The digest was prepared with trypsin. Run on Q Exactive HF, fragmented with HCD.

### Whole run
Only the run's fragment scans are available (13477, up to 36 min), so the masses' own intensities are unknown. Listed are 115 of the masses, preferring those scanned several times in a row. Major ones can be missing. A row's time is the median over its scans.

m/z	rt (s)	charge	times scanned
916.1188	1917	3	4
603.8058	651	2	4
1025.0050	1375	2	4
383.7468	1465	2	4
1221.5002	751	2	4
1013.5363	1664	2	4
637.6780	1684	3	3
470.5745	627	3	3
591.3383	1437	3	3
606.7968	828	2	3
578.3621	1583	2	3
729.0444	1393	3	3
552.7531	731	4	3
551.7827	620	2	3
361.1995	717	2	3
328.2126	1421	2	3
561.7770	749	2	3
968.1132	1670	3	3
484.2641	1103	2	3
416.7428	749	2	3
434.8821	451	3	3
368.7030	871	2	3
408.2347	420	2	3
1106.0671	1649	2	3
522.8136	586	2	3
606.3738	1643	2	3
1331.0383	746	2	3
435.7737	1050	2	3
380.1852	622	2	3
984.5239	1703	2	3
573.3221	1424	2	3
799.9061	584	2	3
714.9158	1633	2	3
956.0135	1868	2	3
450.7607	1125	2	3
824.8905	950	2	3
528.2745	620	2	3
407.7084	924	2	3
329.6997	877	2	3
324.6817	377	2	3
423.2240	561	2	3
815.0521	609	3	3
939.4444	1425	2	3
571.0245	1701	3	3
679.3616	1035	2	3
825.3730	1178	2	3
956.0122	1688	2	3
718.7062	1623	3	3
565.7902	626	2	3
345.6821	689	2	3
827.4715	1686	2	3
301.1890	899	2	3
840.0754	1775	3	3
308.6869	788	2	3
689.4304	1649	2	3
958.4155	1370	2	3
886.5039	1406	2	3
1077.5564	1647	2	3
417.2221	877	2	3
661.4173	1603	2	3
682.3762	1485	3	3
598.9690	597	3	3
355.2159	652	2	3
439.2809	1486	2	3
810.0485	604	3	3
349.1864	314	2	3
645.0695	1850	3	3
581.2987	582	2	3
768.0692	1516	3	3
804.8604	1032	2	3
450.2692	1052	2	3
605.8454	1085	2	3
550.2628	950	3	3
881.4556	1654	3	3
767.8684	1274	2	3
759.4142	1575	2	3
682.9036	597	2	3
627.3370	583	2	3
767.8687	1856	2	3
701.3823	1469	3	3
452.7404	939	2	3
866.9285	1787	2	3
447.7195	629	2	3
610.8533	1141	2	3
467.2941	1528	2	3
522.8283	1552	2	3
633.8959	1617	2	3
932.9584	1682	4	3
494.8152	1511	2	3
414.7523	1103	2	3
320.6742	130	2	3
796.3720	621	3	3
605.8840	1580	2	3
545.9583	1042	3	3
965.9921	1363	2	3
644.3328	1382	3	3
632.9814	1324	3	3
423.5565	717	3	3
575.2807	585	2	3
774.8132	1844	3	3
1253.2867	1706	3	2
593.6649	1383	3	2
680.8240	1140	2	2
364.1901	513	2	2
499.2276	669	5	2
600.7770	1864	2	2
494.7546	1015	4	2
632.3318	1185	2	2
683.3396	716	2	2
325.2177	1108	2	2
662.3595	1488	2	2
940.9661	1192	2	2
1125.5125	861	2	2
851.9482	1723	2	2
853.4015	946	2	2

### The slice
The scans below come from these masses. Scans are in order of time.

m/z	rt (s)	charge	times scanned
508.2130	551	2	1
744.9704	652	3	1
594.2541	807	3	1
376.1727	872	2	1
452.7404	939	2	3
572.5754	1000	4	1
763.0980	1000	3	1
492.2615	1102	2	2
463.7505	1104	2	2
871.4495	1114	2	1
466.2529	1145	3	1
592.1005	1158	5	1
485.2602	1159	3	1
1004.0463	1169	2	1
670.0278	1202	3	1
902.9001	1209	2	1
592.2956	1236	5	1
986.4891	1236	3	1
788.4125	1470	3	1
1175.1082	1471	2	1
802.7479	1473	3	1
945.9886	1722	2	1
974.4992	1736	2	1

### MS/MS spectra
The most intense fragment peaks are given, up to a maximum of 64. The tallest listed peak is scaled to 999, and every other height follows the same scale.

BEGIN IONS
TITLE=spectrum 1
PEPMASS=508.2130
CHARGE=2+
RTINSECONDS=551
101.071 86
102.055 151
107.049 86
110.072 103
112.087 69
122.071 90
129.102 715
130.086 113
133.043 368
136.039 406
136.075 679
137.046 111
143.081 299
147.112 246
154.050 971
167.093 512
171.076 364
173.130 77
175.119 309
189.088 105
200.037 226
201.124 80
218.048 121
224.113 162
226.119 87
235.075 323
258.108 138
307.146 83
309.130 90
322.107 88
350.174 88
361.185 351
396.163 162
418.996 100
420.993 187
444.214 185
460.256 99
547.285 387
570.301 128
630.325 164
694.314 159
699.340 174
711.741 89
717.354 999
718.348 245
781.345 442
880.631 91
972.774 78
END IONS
Best hit: SM(ox)SM(ox)SVGER (prob. 0.99)
Peak assignments:
102.055: Imm-E
112.087: Imm-R-NH3
171.076: b2-CH4SO
175.119: y1
235.075: b2
258.108: b3-CH4SO
322.107: b3
361.185: y3
460.256: y4
547.285: y5
630.325: y6-CH4SO
694.314: y6
717.354: y7-CH4SO
781.345: y7

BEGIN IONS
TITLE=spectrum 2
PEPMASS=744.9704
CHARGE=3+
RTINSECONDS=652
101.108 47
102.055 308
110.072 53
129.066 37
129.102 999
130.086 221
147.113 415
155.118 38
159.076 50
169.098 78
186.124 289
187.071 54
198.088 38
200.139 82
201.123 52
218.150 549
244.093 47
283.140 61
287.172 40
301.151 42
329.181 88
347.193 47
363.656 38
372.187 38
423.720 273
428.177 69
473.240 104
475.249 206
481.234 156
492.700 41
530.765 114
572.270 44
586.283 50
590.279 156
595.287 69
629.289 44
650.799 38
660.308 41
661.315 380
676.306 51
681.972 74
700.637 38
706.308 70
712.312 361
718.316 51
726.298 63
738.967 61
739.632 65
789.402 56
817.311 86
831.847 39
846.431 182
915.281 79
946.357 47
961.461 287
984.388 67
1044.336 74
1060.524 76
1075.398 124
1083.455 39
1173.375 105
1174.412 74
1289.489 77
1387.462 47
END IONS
Best hit: KGTGEC(cam)S(ph)DEEVDGKADGAEAK (prob. 0.98)
Peak assignments:
101.108: a1
102.055: Imm-E
129.066: internal GA
129.102: y1-H2O
130.086: y1-NH3
147.113: y1
159.076: internal GT
169.098: b2-NH3
186.124: b2
187.071: internal GE
200.139: y2-H2O
201.123: y2-NH3
218.150: y2
244.093: internal ADG
287.172: b3
301.151: internal DGK
329.181: y3-H2O
347.193: y3
372.187: internal DGKA
423.720: y9++
473.240: b5
475.249: y5
481.234: y10++
530.765: y11++
572.270: y6-H2O
586.283: y12-H2O++
590.279: y6
595.287: y12++
650.799: y13-H2O++
661.315: y7
712.312: p-H3PO4+++
738.967: p-H2O+++
789.402: y8
817.311: b8-H3PO4
831.847: y16-H3PO4++
846.431: y9
915.281: b8
946.357: b9-H3PO4
961.461: y10
1044.336: b9
1060.524: y11
1075.398: b10-H3PO4
1173.375: b10
1289.489: b12-H3PO4
1387.462: b12

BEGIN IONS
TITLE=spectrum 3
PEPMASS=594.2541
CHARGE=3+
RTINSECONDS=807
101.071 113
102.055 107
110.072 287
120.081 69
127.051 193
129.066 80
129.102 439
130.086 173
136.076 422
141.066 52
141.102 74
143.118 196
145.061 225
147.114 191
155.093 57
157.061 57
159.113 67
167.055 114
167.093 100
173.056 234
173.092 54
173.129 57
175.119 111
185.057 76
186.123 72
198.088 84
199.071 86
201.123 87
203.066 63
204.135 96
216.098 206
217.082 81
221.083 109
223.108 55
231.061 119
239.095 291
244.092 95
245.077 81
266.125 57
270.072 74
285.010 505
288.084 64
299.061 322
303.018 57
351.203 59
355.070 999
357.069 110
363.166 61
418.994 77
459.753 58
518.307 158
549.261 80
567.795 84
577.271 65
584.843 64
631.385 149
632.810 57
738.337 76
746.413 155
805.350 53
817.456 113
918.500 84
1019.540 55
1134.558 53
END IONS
Best hit: DGDDDEDTTADITNRK (prob. 0.99)
Peak assignments:
102.055: Imm-E
129.102: y1-H2O
130.086: y1-NH3
145.061: a2
147.114: y1
173.056: b2
270.072: b3-H2O
288.084: b3
459.753: y8++
518.307: y4
567.795: y10++
631.385: y5
738.337: y13-H2O++
746.413: y6
817.456: y7
918.500: y8
1019.540: y9
1134.558: y10

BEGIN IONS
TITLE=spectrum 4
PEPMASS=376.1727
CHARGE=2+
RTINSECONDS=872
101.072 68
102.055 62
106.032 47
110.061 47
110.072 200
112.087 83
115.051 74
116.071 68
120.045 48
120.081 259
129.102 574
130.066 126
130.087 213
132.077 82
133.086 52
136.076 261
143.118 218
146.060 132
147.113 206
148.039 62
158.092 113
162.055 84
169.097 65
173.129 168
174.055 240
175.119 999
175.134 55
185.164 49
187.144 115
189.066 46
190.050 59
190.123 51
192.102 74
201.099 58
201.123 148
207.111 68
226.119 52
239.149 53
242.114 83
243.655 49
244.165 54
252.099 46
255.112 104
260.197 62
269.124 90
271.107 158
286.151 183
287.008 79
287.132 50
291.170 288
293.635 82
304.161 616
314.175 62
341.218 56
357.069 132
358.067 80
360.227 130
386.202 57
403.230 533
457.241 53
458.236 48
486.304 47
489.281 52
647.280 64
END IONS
Best hit: no confident match

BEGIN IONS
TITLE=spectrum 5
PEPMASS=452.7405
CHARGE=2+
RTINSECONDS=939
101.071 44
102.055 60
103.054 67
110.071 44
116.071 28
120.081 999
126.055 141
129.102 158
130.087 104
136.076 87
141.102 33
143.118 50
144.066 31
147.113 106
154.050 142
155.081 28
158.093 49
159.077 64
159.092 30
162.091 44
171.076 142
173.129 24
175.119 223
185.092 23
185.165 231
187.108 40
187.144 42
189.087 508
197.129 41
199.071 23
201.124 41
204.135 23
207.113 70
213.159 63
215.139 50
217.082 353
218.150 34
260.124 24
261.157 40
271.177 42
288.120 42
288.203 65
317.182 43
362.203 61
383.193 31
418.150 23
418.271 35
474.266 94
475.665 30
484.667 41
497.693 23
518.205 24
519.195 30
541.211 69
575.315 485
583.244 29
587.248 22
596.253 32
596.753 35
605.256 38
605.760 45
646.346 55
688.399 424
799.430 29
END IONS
Best hit: SEITE(cam)LR (prob. 0.90)
Peak assignments:
102.055: Imm-E
158.093: y1-NH3
175.119: y1
189.087: a2
199.071: b2-H2O
217.082: b2
271.177: y2-NH3
288.203: y2
474.266: y3
575.315: y4
688.399: y5
799.430: y6-H2O

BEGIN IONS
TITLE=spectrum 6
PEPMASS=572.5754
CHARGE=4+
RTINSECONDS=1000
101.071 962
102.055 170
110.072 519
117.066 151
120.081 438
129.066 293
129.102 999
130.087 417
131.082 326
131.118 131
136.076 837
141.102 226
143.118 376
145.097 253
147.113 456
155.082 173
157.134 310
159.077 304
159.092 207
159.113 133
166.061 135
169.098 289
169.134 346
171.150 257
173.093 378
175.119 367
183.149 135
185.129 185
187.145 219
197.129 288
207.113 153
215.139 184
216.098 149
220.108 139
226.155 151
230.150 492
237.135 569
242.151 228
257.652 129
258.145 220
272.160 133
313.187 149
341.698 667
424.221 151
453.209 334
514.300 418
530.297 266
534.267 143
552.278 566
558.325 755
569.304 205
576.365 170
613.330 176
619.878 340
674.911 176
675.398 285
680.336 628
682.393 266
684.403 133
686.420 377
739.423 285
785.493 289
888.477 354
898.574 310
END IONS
Best hit: VHSEVQLQQSGPVLVKPGASVK (prob. 0.99)
Peak assignments:
101.071: Imm-Q
102.055: Imm-E
110.072: Imm-H
129.102: y1-H2O
130.087: y1-NH3
147.113: y1
216.098: internal GAS
237.135: b2
258.145: internal ASV
453.209: b4
534.267: b5-H2O
552.278: b5
558.325: y6
576.365: y12++
619.878: y13++
675.398: y14-NH3++
680.336: b6
686.420: y7
739.423: y15-NH3++
785.493: y8
898.574: y9

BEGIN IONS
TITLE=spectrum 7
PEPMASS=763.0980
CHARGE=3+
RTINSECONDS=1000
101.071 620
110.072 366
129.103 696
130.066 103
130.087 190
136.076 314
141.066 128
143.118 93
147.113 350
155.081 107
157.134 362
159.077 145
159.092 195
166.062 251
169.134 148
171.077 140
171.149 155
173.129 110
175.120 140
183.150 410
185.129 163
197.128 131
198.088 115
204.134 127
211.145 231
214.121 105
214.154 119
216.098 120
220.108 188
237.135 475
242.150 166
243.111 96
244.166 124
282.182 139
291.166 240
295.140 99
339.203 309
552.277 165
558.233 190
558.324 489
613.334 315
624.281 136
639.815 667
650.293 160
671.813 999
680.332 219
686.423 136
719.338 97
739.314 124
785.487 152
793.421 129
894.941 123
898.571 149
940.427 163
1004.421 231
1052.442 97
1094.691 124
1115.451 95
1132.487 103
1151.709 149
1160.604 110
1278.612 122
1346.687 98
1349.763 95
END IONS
Same neutral mass as scan 6, in a different charge state and at about the same time. Recurring here: scan 6's b2, b5, b6, y1, y6, y7, y8 and y9.
Best hit: VHSEVQLQQSGPVLVKPGASVK (prob. 0.99)
Peak assignments:
101.071: Imm-Q
110.072: Imm-H
129.103: y1-H2O
130.087: y1-NH3
147.113: y1
198.088: internal GAS-H2O
216.098: internal GAS
237.135: b2
552.277: b5
558.324: y6
680.332: b6
686.423: y7
785.487: y8
793.421: b7
898.571: y9
1094.691: y11
1151.709: y12
1349.763: y14-NH3

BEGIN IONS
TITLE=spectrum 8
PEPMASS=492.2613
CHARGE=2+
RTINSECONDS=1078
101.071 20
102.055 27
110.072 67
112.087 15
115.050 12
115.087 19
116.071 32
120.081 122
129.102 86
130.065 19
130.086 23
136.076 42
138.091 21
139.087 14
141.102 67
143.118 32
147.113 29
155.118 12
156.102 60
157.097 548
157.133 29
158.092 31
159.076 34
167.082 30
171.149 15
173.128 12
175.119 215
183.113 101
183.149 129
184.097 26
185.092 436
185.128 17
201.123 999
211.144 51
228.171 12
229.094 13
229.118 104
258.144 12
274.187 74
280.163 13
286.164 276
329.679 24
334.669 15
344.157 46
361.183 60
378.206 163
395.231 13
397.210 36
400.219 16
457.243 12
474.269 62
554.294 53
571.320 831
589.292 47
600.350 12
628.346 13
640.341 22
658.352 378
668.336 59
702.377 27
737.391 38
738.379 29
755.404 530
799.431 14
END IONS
Best hit: DLPSPIE(cam)R (prob. 0.90)
Peak assignments:
112.087: Imm-R-NH3
157.097: internal PS-CO
158.092: y1-NH3
167.082: internal PS-H2O
175.119: y1
183.149: internal LP-CO
185.092: internal PS
201.123: a2
211.144: internal LP
229.118: b2
286.164: y4++
329.679: y5++
344.157: y2-NH3
361.183: y2
378.206: y6++
395.231: internal LPSP
397.210: internal PIE(cam)
457.243: y3-NH3
474.269: y3
554.294: y4-NH3
571.320: y4
640.341: y5-H2O
658.352: y5
737.391: y6-H2O
738.379: y6-NH3
755.404: y6

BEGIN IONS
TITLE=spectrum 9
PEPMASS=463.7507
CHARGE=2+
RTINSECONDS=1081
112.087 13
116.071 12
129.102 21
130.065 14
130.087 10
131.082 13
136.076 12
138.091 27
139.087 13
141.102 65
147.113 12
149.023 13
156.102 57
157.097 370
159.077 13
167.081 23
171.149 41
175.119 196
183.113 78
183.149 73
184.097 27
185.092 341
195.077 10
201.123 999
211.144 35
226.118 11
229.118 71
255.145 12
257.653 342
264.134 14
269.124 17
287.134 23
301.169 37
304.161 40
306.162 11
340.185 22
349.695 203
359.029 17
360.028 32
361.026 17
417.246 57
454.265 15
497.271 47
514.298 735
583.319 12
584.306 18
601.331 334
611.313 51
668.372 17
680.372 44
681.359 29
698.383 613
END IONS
Compared with scan 8, this peptide measures about 57.02 Da lighter. Recurring here: scan 8's b2 and y1. Moved by the same mass, divided by the ion's charge: scan 8's y2 to 304.161, y3 to 417.246, y4 to 514.298, y4++ to 257.653, y5 to 601.331.
Best hit: DLPSPIER (prob. 0.99)
Peak assignments:
112.087: Imm-R-NH3
157.097: internal PS-CO
167.081: internal PS-H2O
175.119: y1
183.149: internal LP-CO
185.092: internal PS
201.123: a2
211.144: internal LP
229.118: b2
257.653: y4++
287.134: y2-NH3
301.169: y5++
304.161: y2
340.185: internal PIE
349.695: y6++
417.246: y3
497.271: y4-NH3
514.298: y4
583.319: y5-H2O
584.306: y5-NH3
601.331: y5
680.372: y6-H2O
681.359: y6-NH3
698.383: y6

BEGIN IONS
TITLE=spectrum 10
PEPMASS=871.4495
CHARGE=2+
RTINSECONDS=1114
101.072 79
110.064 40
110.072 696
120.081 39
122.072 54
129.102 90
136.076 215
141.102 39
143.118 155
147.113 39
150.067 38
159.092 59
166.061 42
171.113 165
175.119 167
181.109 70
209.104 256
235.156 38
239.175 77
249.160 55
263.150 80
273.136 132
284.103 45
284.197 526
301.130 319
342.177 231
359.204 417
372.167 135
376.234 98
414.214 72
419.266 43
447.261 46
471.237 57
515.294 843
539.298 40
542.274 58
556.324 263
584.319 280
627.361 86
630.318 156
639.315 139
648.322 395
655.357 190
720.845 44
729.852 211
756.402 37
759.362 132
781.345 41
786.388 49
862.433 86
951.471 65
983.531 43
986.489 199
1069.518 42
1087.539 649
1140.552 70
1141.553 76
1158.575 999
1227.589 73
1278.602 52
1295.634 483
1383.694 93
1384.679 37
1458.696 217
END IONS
Best hit: unknown

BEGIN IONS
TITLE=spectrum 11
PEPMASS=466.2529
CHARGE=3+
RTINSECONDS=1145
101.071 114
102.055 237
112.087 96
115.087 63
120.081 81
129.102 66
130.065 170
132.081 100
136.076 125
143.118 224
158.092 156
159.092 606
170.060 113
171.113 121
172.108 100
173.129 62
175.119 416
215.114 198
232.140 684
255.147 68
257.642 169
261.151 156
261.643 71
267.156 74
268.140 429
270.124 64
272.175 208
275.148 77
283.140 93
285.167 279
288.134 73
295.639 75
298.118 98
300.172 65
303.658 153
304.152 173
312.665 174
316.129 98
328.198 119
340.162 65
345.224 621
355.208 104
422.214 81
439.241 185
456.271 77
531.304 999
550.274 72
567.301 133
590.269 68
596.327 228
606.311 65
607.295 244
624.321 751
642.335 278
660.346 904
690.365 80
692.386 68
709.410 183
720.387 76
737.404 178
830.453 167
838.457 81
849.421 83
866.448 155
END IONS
Best hit: QRPGQGLEWIGR (prob. 0.99)
Peak assignments:
101.071: a1
102.055: Imm-E
112.087: Imm-R-NH3
143.118: internal GL-CO
158.092: y1-NH3
159.092: Imm-W
171.113: internal GL
175.119: y1
215.114: y2-NH3
232.140: y2
257.642: y4-NH3++
267.156: b2-H2O
268.140: b2-NH3
272.175: internal WI-CO
275.148: b5-H2O++
283.140: internal PGQ
285.167: b2
288.134: internal EW-CO
298.118: internal EW-H2O
300.172: internal WI
303.658: b6-H2O++
304.152: b6-NH3++
312.665: b6++
316.129: internal EW
328.198: y3-NH3
340.162: internal PGQG
345.224: y3
422.214: b4-NH3
439.241: b4
531.304: y4
550.274: b5-NH3
567.301: b5
596.327: a6
606.311: b6-H2O
607.295: b6-NH3
624.321: b6
642.335: y5-H2O
660.346: y5
709.410: a7
737.404: b7
830.453: y7
838.457: a8
849.421: b8-NH3
866.448: b8

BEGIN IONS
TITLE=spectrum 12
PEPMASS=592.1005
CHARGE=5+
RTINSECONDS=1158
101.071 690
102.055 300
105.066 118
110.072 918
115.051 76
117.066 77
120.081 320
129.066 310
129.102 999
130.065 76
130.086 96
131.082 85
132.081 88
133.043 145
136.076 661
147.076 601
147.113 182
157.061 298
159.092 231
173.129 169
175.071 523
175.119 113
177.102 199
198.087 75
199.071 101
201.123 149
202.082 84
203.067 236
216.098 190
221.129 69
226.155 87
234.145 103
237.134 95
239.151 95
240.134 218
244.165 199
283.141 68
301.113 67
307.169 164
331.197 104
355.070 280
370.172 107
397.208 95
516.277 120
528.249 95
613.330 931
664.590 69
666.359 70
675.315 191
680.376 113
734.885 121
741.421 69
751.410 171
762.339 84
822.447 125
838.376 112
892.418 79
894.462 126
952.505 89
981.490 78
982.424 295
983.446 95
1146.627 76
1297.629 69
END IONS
Best hit: SSQSLVHSNGNTYLHWYLQKPGQSPK (prob. 0.90)
Peak assignments:
101.071: Imm-Q
110.072: Imm-H
129.102: y1-H2O
130.086: y1-NH3
136.076: Imm-Y
147.076: a2
147.113: y1
157.061: b2-H2O
159.092: Imm-W
173.129: internal SL-CO
175.071: b2
198.087: internal SQ-H2O
201.123: internal SL
202.082: internal SN
216.098: internal SQ
221.129: y4-H2O++
226.155: y2-H2O
237.134: internal VH
244.165: y2
283.141: internal PGQ
307.169: y6++
331.197: y3
370.172: internal PGQS
516.277: y5
613.330: y6
666.359: y11++
734.885: y12++
741.421: y7

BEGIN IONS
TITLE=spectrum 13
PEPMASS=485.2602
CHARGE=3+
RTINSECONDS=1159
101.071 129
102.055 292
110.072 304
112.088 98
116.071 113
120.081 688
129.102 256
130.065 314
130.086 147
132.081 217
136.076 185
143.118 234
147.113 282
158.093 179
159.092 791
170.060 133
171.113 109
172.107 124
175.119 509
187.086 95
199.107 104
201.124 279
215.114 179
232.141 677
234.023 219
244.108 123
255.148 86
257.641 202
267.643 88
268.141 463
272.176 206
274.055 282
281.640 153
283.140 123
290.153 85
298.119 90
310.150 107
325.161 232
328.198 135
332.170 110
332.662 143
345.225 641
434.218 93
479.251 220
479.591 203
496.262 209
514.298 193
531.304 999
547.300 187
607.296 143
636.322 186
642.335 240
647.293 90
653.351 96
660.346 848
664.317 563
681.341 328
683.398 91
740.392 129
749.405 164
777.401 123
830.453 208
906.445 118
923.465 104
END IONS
Best hit: (cam)-QRPGQGLEWIGR (prob. 0.40)
Peak assignments:
101.071: Imm-Q
102.055: Imm-E
112.088: Imm-R-NH3
143.118: internal GL-CO
158.093: a1
159.092: Imm-W
171.113: internal GL
175.119: y1
215.114: y2-NH3
232.141: y2
257.641: y4-NH3++
283.140: internal PGQ
325.161: b2-NH3
328.198: y3-NH3
332.170: b6-H2O++
332.662: b6-NH3++
345.225: y3
496.262: b4
531.304: y4
607.296: b5-NH3
642.335: y5-H2O
653.351: a6
660.346: y5
664.317: b6-NH3
681.341: b6
777.401: b7-NH3
830.453: y7
906.445: b8-NH3
923.465: b8

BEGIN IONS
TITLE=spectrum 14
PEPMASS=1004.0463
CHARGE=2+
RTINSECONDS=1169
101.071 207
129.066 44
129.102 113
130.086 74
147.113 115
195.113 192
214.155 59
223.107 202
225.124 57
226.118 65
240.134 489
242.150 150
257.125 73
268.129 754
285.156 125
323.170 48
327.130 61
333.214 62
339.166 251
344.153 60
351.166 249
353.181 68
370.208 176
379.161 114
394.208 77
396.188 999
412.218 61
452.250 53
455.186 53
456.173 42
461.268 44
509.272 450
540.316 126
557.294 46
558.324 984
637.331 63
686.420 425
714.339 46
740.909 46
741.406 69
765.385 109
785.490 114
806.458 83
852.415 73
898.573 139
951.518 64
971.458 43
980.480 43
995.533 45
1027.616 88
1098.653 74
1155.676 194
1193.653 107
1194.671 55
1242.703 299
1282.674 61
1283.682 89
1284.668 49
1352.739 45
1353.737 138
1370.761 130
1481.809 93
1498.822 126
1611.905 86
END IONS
Best hit: QVQLQQSD(-h2o)AELVKPGASVK (prob. 0.65); or QVQLQQS(-h2o)DAELVKPGASVK (prob. 0.20)
The peaks do not settle the modification site.
Peak assignments (top candidate):
101.071: a1
129.102: y1-H2O
130.086: y1-NH3
147.113: y1
226.118: internal PGA
333.214: y3
339.166: b3-NH3
370.208: internal QLQ
412.218: internal PGASV
452.250: b4-NH3
461.268: y5
540.316: y6-H2O
558.324: y6
686.420: y7
785.490: y8
898.573: y9
980.480: b9
995.533: p-NH3++
1027.616: y10
1098.653: y11

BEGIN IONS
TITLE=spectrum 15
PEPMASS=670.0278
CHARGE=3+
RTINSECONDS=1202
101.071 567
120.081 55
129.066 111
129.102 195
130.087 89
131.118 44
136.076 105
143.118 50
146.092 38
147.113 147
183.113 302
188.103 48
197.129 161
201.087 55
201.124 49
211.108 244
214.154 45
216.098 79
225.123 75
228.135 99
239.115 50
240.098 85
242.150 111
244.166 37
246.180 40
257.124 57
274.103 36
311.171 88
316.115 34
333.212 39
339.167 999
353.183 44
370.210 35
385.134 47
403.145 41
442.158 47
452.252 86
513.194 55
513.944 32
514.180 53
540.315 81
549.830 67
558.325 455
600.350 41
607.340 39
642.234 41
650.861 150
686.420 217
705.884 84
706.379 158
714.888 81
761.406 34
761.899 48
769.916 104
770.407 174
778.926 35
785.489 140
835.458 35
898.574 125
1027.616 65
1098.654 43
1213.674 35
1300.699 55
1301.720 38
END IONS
Best hit: (pyro)-QVQLQQSDAELVKPGASVK (prob. 0.99)
Peak assignments:
101.071: Imm-Q
129.066: internal GA
129.102: y1-H2O
130.087: y1-NH3
147.113: y1
183.113: a2
188.103: internal QS-CO
201.087: internal AE
211.108: b2
214.154: internal QL-CO
216.098: internal QS
228.135: internal VQ
242.150: internal QL
246.180: y2
257.124: internal QQ
274.103: internal SDA
311.171: a3
316.115: internal DAE
333.212: y3
339.167: b3
370.210: internal QLQ
403.145: internal SDAE
452.252: b4
540.315: y6-H2O
549.830: y11++
558.325: y6
607.340: y12++
650.861: y13++
686.420: y7
705.884: y14-H2O++
706.379: y14-NH3++
714.888: y14++
769.916: y15-H2O++
770.407: y15-NH3++
778.926: y15++
785.489: y8
835.458: y16++
898.574: y9
1027.616: y10
1098.654: y11
1213.674: y12

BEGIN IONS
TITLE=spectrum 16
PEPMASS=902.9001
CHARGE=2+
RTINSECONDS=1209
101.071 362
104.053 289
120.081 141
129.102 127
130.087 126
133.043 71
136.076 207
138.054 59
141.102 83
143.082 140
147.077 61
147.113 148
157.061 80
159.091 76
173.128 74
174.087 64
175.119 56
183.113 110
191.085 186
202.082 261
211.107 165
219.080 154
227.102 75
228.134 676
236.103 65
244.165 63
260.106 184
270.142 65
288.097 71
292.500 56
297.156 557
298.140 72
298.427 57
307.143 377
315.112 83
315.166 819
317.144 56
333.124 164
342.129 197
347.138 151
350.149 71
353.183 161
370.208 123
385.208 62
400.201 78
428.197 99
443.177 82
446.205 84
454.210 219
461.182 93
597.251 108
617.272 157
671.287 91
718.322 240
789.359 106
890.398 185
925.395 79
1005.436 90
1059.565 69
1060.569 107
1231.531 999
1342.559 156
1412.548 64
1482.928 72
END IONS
Best hit: INSMQPEDTATYFC(cam)K (prob. 0.99)
Peak assignments:
101.071: Imm-Q
104.053: Imm-M
120.081: Imm-F
129.102: y1-H2O
130.087: y1-NH3
133.043: Imm-C(cam)
136.076: Imm-Y
147.113: y1
174.087: internal NS-CO
191.085: internal SM-CO
202.082: internal NS
211.107: b2-NH3
219.080: internal SM
227.102: internal PE
228.134: b2
260.106: internal MQ
297.156: b3-H2O
298.140: b3-NH3
307.143: y2
315.112: internal NSM-H2O
315.166: b3
333.124: internal NSM
342.129: internal PED
347.138: internal SMQ
428.197: b4-H2O
443.177: internal PEDT
446.205: b4
454.210: y3
461.182: internal NSMQ
617.272: y4
671.287: y11-H2O++
718.322: y5
789.359: y6
890.398: y7
1005.436: y8
1231.531: y10
1342.559: y11-NH3

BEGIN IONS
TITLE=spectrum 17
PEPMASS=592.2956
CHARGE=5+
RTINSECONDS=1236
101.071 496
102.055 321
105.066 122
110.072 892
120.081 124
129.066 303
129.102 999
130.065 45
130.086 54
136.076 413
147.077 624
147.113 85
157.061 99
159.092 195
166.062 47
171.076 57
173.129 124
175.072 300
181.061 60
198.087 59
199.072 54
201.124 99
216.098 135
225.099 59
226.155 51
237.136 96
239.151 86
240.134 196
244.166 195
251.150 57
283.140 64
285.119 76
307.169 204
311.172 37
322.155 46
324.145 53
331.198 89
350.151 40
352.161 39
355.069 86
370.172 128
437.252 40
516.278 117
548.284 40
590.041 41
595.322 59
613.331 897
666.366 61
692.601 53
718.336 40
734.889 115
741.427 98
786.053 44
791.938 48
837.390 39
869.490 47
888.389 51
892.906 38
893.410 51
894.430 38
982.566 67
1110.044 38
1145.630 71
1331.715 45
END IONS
Compared with scan 12, this peptide measures about 0.98 Da heavier. Shared peaks include that scan's y2, y3, y5, y6, y6++, y7, y11++ and y12++.
Best hit: SSQSLVHSN(deam)GNTYLHWYLQKPGQSPK (prob. 0.75); or SSQSLVHSNGN(deam)TYLHWYLQKPGQSPK (prob. 0.15)
The peaks do not settle the modification site.
Peak assignments (top candidate):
101.071: Imm-Q
110.072: Imm-H
129.102: y1-H2O
130.086: y1-NH3
136.076: Imm-Y
147.077: a2
147.113: y1
157.061: b2-H2O
159.092: Imm-W
173.129: internal SL-CO
175.072: b2
198.087: internal SQ-H2O
201.124: internal SL
216.098: internal SQ
225.099: internal HS
226.155: y2-H2O
237.136: internal VH
244.166: y2
251.150: internal LH
283.140: internal PGQ
285.119: b3-H2O
307.169: y6++
322.155: internal WY-CO
324.145: internal HW
331.198: y3
350.151: internal WY
370.172: internal PGQS
437.252: internal SLVH
516.278: y5
595.322: y6-H2O
613.331: y6
666.366: y11++
734.889: y12++
741.427: y7
786.053: y20+++
869.490: y8
982.566: y9
1110.044: y19++
1145.630: y10
1331.715: y11

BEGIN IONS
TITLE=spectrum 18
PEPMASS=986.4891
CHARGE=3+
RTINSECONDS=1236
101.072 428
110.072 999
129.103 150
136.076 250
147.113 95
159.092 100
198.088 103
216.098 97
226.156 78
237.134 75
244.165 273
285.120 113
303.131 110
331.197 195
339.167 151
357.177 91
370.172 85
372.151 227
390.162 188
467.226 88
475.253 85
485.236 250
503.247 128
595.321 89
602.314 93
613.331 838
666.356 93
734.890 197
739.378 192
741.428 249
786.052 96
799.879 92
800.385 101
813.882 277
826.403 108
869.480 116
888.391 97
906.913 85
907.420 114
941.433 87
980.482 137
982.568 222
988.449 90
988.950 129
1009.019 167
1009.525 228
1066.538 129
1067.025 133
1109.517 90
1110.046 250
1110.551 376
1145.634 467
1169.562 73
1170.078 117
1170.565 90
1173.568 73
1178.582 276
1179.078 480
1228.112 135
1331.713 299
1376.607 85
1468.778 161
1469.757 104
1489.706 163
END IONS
Against scan 12, the neutral mass is about 0.98 Da heavier. Shared peaks include that scan's y1, y2, y3, y6, y7, y11++ and y12++.
Best hit: SSQSLVHSN(deam)GNTYLHWYLQKPGQSPK (prob. 0.98)
Peak assignments:
101.072: Imm-Q
110.072: Imm-H
129.103: y1-H2O
136.076: Imm-Y
147.113: y1
159.092: Imm-W
198.088: internal SQ-H2O
216.098: internal SQ
226.156: y2-H2O
237.134: internal VH
244.165: y2
285.120: b3-H2O
303.131: b3
331.197: y3
370.172: internal PGQS
372.151: b4-H2O
390.162: b4
467.226: internal PGQSP
475.253: a5
485.236: b5-H2O
503.247: b5
595.321: y6-H2O
602.314: b6
613.331: y6
666.356: y11++
734.890: y12++
739.378: b7
741.428: y7
813.882: b15++
826.403: b8
869.480: y8
906.913: b16++
907.420: b16++ 13C
941.433: b9
980.482: p-H2O+++
982.568: y9
988.449: b17++
988.950: b17++ 13C
1009.019: y17++
1009.525: y17++ 13C
1066.538: y18++
1110.046: y19++
1110.551: y19++ 13C
1145.634: y10
1169.562: y20-H2O++
1170.078: y20-NH3++
1178.582: y20++
1179.078: y20++ 13C
1228.112: y21++
1331.713: y11
1376.607: b13
1468.778: y12
1489.706: b14

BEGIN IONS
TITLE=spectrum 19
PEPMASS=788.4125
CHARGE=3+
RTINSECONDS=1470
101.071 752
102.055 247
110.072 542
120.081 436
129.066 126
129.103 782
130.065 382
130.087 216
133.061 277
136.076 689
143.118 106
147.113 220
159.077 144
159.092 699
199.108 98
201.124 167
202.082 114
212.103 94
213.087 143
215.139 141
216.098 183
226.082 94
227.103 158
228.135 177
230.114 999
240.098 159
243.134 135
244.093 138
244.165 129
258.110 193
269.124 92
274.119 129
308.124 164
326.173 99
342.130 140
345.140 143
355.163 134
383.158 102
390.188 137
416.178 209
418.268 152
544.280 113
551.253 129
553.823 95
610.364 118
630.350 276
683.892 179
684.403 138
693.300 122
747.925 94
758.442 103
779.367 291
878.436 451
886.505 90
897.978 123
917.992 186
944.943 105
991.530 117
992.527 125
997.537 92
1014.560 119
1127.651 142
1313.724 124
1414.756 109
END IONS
Best hit: no peptide assigned

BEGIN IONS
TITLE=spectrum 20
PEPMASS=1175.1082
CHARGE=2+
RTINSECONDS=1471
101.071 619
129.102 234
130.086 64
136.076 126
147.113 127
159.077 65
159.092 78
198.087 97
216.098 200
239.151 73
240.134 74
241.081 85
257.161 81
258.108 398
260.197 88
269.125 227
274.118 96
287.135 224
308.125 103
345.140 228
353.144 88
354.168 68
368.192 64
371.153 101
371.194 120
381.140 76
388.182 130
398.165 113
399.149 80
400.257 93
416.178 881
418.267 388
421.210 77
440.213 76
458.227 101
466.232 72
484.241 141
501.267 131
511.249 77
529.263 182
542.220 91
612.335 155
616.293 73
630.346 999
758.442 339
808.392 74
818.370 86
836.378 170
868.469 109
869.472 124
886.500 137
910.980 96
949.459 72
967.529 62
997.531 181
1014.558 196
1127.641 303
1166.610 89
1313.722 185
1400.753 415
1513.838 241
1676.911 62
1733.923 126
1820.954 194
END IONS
Best hit: ASQEISGYLSWLQQKPDGTIK (prob. 0.99)
Peak assignments:
101.071: Imm-Q
129.102: y1-H2O
130.086: y1-NH3
136.076: Imm-Y
147.113: y1
159.077: b2
159.092: Imm-W
198.087: internal SQ-H2O
216.098: internal SQ
257.161: internal QK
258.108: internal QE
260.197: y2
269.125: b3-H2O
274.118: internal SW
287.135: b3
308.125: internal SGY
345.140: internal SQE
371.194: internal QEI
388.182: a4
398.165: b4-H2O
399.149: b4-NH3
400.257: y4-H2O
416.178: b4
418.267: y4
421.210: internal ISGY
458.227: internal SQEI
484.241: internal PDGTI
501.267: a5
511.249: b5-H2O
529.263: b5
612.335: y6-H2O
616.293: b6
630.346: y6
758.442: y7
818.370: b8-H2O
836.378: b8
869.472: y8-NH3
886.500: y8
910.980: y16++
949.459: b9
967.529: y17++
997.531: y9-NH3
1014.558: y9
1127.641: y10
1313.722: y11
1400.753: y12
1513.838: y13
1676.911: y14
1733.923: y15
1820.954: y16

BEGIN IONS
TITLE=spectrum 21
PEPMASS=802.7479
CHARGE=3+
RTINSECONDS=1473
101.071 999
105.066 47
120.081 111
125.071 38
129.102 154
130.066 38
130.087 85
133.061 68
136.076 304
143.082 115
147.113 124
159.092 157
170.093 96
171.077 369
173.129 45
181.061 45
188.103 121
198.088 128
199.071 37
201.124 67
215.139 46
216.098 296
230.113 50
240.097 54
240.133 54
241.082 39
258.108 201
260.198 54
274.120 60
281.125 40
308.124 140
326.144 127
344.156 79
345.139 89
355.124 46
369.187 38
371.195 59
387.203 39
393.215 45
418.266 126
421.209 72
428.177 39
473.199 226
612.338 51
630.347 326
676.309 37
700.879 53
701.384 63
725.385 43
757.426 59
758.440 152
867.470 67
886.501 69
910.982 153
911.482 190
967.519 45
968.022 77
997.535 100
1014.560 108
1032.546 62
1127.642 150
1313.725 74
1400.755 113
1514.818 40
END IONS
Against scan 20, this peptide measures about 57.02 Da heavier. Shared peaks include scan 20's y7, y8, y9, y10, y11, y12, y16++ and y17++. Moved by the same mass: that scan's b2 to 216.098, b3 to 344.156, b4 to 473.199.
Best hit: (cam)-ASQEISGYLSWLQQKPDGTIK (prob. 0.75)
Peak assignments:
101.071: a1
129.102: y1-H2O
130.087: y1-NH3
136.076: Imm-Y
147.113: y1
159.092: Imm-W
188.103: a2
198.088: b2-H2O
201.124: y4-NH3++
215.139: internal TI
216.098: b2
230.113: internal QE-CO
240.097: internal QE-H2O
258.108: internal QE
260.198: y2
274.120: internal SW
308.124: internal SGY
326.144: b3-H2O
344.156: b3
345.139: internal SQE
371.195: internal QEI
387.203: internal LSW
418.266: y4
421.209: internal ISGY
473.199: b4
612.338: y6-H2O
630.347: y6
700.879: y12++
701.384: y12++ 13C
757.426: y13++
758.440: y7
867.470: y15++
886.501: y8
910.982: y16++
911.482: y16++ 13C
967.519: y17++
968.022: y17++ 13C
997.535: y9-NH3
1014.560: y9
1127.642: y10
1313.725: y11
1400.755: y12

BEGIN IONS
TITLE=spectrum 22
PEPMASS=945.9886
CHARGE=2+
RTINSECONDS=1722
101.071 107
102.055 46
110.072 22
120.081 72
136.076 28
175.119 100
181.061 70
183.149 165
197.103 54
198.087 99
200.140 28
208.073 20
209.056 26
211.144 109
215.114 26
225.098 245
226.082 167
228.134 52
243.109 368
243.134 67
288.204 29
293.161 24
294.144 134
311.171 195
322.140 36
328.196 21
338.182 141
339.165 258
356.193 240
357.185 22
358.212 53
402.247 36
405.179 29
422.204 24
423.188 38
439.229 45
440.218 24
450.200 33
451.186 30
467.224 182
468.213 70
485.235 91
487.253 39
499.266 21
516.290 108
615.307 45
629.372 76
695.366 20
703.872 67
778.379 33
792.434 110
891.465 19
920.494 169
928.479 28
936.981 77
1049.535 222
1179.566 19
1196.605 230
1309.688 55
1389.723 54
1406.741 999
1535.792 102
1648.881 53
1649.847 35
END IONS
Best hit: QNLEPLFEQYINNLR (prob. 0.99)
Peak assignments:
101.071: a1
102.055: Imm-E
120.081: Imm-F
136.076: Imm-Y
175.119: y1
183.149: internal PL-CO
200.140: internal NL-CO
211.144: internal PL
215.114: a2
225.098: b2-H2O
226.082: b2-NH3
228.134: internal NL
243.109: b2
243.134: internal LE
288.204: y2
328.196: a3
338.182: b3-H2O
339.165: b3-NH3
356.193: b3
358.212: internal PLF
402.247: y3
405.179: internal FEQ
467.224: b4-H2O
468.213: b4-NH3
485.235: b4
487.253: internal EPLF
499.266: y4-NH3
516.290: y4
629.372: y5
695.366: b6
703.872: y11++
778.379: internal PLFEQY
792.434: y6
920.494: y7
936.981: p-H2O++
1049.535: y8
1179.566: y9-NH3
1196.605: y9
1309.688: y10
1389.723: y11-NH3
1406.741: y11
1535.792: y12
1648.881: y13

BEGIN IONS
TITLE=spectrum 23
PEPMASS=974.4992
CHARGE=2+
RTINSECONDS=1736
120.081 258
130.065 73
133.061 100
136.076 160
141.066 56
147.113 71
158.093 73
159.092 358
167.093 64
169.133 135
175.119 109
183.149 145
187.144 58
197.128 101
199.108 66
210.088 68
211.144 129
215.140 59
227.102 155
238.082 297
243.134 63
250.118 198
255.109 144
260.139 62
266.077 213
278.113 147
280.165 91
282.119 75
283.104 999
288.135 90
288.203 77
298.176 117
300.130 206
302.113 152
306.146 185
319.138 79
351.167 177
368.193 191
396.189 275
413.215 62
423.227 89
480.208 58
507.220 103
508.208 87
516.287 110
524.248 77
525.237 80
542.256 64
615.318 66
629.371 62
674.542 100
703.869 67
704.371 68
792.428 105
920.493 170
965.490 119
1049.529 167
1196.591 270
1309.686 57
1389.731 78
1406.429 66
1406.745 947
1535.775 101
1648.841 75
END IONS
Best hit: (cam)-QNLEPLFEQYINNLR (prob. 0.30)
Peak assignments:
120.081: Imm-F
136.076: Imm-Y
158.093: a1
175.119: y1
183.149: internal PL-CO
199.108: internal EP-CO
211.144: internal PL
215.140: internal LE-CO
227.102: internal EP
243.134: internal LE
282.119: b2-H2O
283.104: b2-NH3
288.203: y2
300.130: b2
396.189: b3-NH3
413.215: b3
516.287: y4
524.248: b4-H2O
525.237: b4-NH3
542.256: b4
629.371: y5
703.869: y11++
704.371: y11++ 13C
792.428: y6
920.493: y7
965.490: p-H2O++
1049.529: y8
1196.591: y9
1309.686: y10
1389.731: y11-NH3
1406.745: y11
1535.775: y12
1648.841: y13

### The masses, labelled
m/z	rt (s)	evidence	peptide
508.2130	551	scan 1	SM(ox)SM(ox)SVGER
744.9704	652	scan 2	KGTGEC(cam)S(ph)DEEVDGKADGAEAK
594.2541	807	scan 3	DGDDDEDTTADITNRK
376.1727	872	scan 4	no label
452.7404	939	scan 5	SEITE(cam)LR
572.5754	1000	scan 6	VHSEVQLQQSGPVLVKPGASVK
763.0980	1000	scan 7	VHSEVQLQQSGPVLVKPGASVK
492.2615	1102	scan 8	DLPSPIE(cam)R
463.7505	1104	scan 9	DLPSPIER
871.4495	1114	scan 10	no label
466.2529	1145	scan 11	QRPGQGLEWIGR
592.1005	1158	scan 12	SSQSLVHSNGNTYLHWYLQKPGQSPK
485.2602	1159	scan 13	(cam)-QRPGQGLEWIGR (only a guess)
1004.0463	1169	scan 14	QVQLQQSD(-h2o)AELVKPGASVK (site uncertain)
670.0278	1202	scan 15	(pyro)-QVQLQQSDAELVKPGASVK
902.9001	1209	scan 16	INSMQPEDTATYFC(cam)K
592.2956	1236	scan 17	SSQSLVHSN(deam)GNTYLHWYLQKPGQSPK (site uncertain)
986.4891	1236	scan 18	SSQSLVHSN(deam)GNTYLHWYLQKPGQSPK
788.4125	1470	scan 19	no label
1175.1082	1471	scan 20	ASQEISGYLSWLQQKPDGTIK
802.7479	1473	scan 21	(cam)-ASQEISGYLSWLQQKPDGTIK (uncertain)
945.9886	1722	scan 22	QNLEPLFEQYINNLR
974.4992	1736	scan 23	(cam)-QNLEPLFEQYINNLR (only a guess)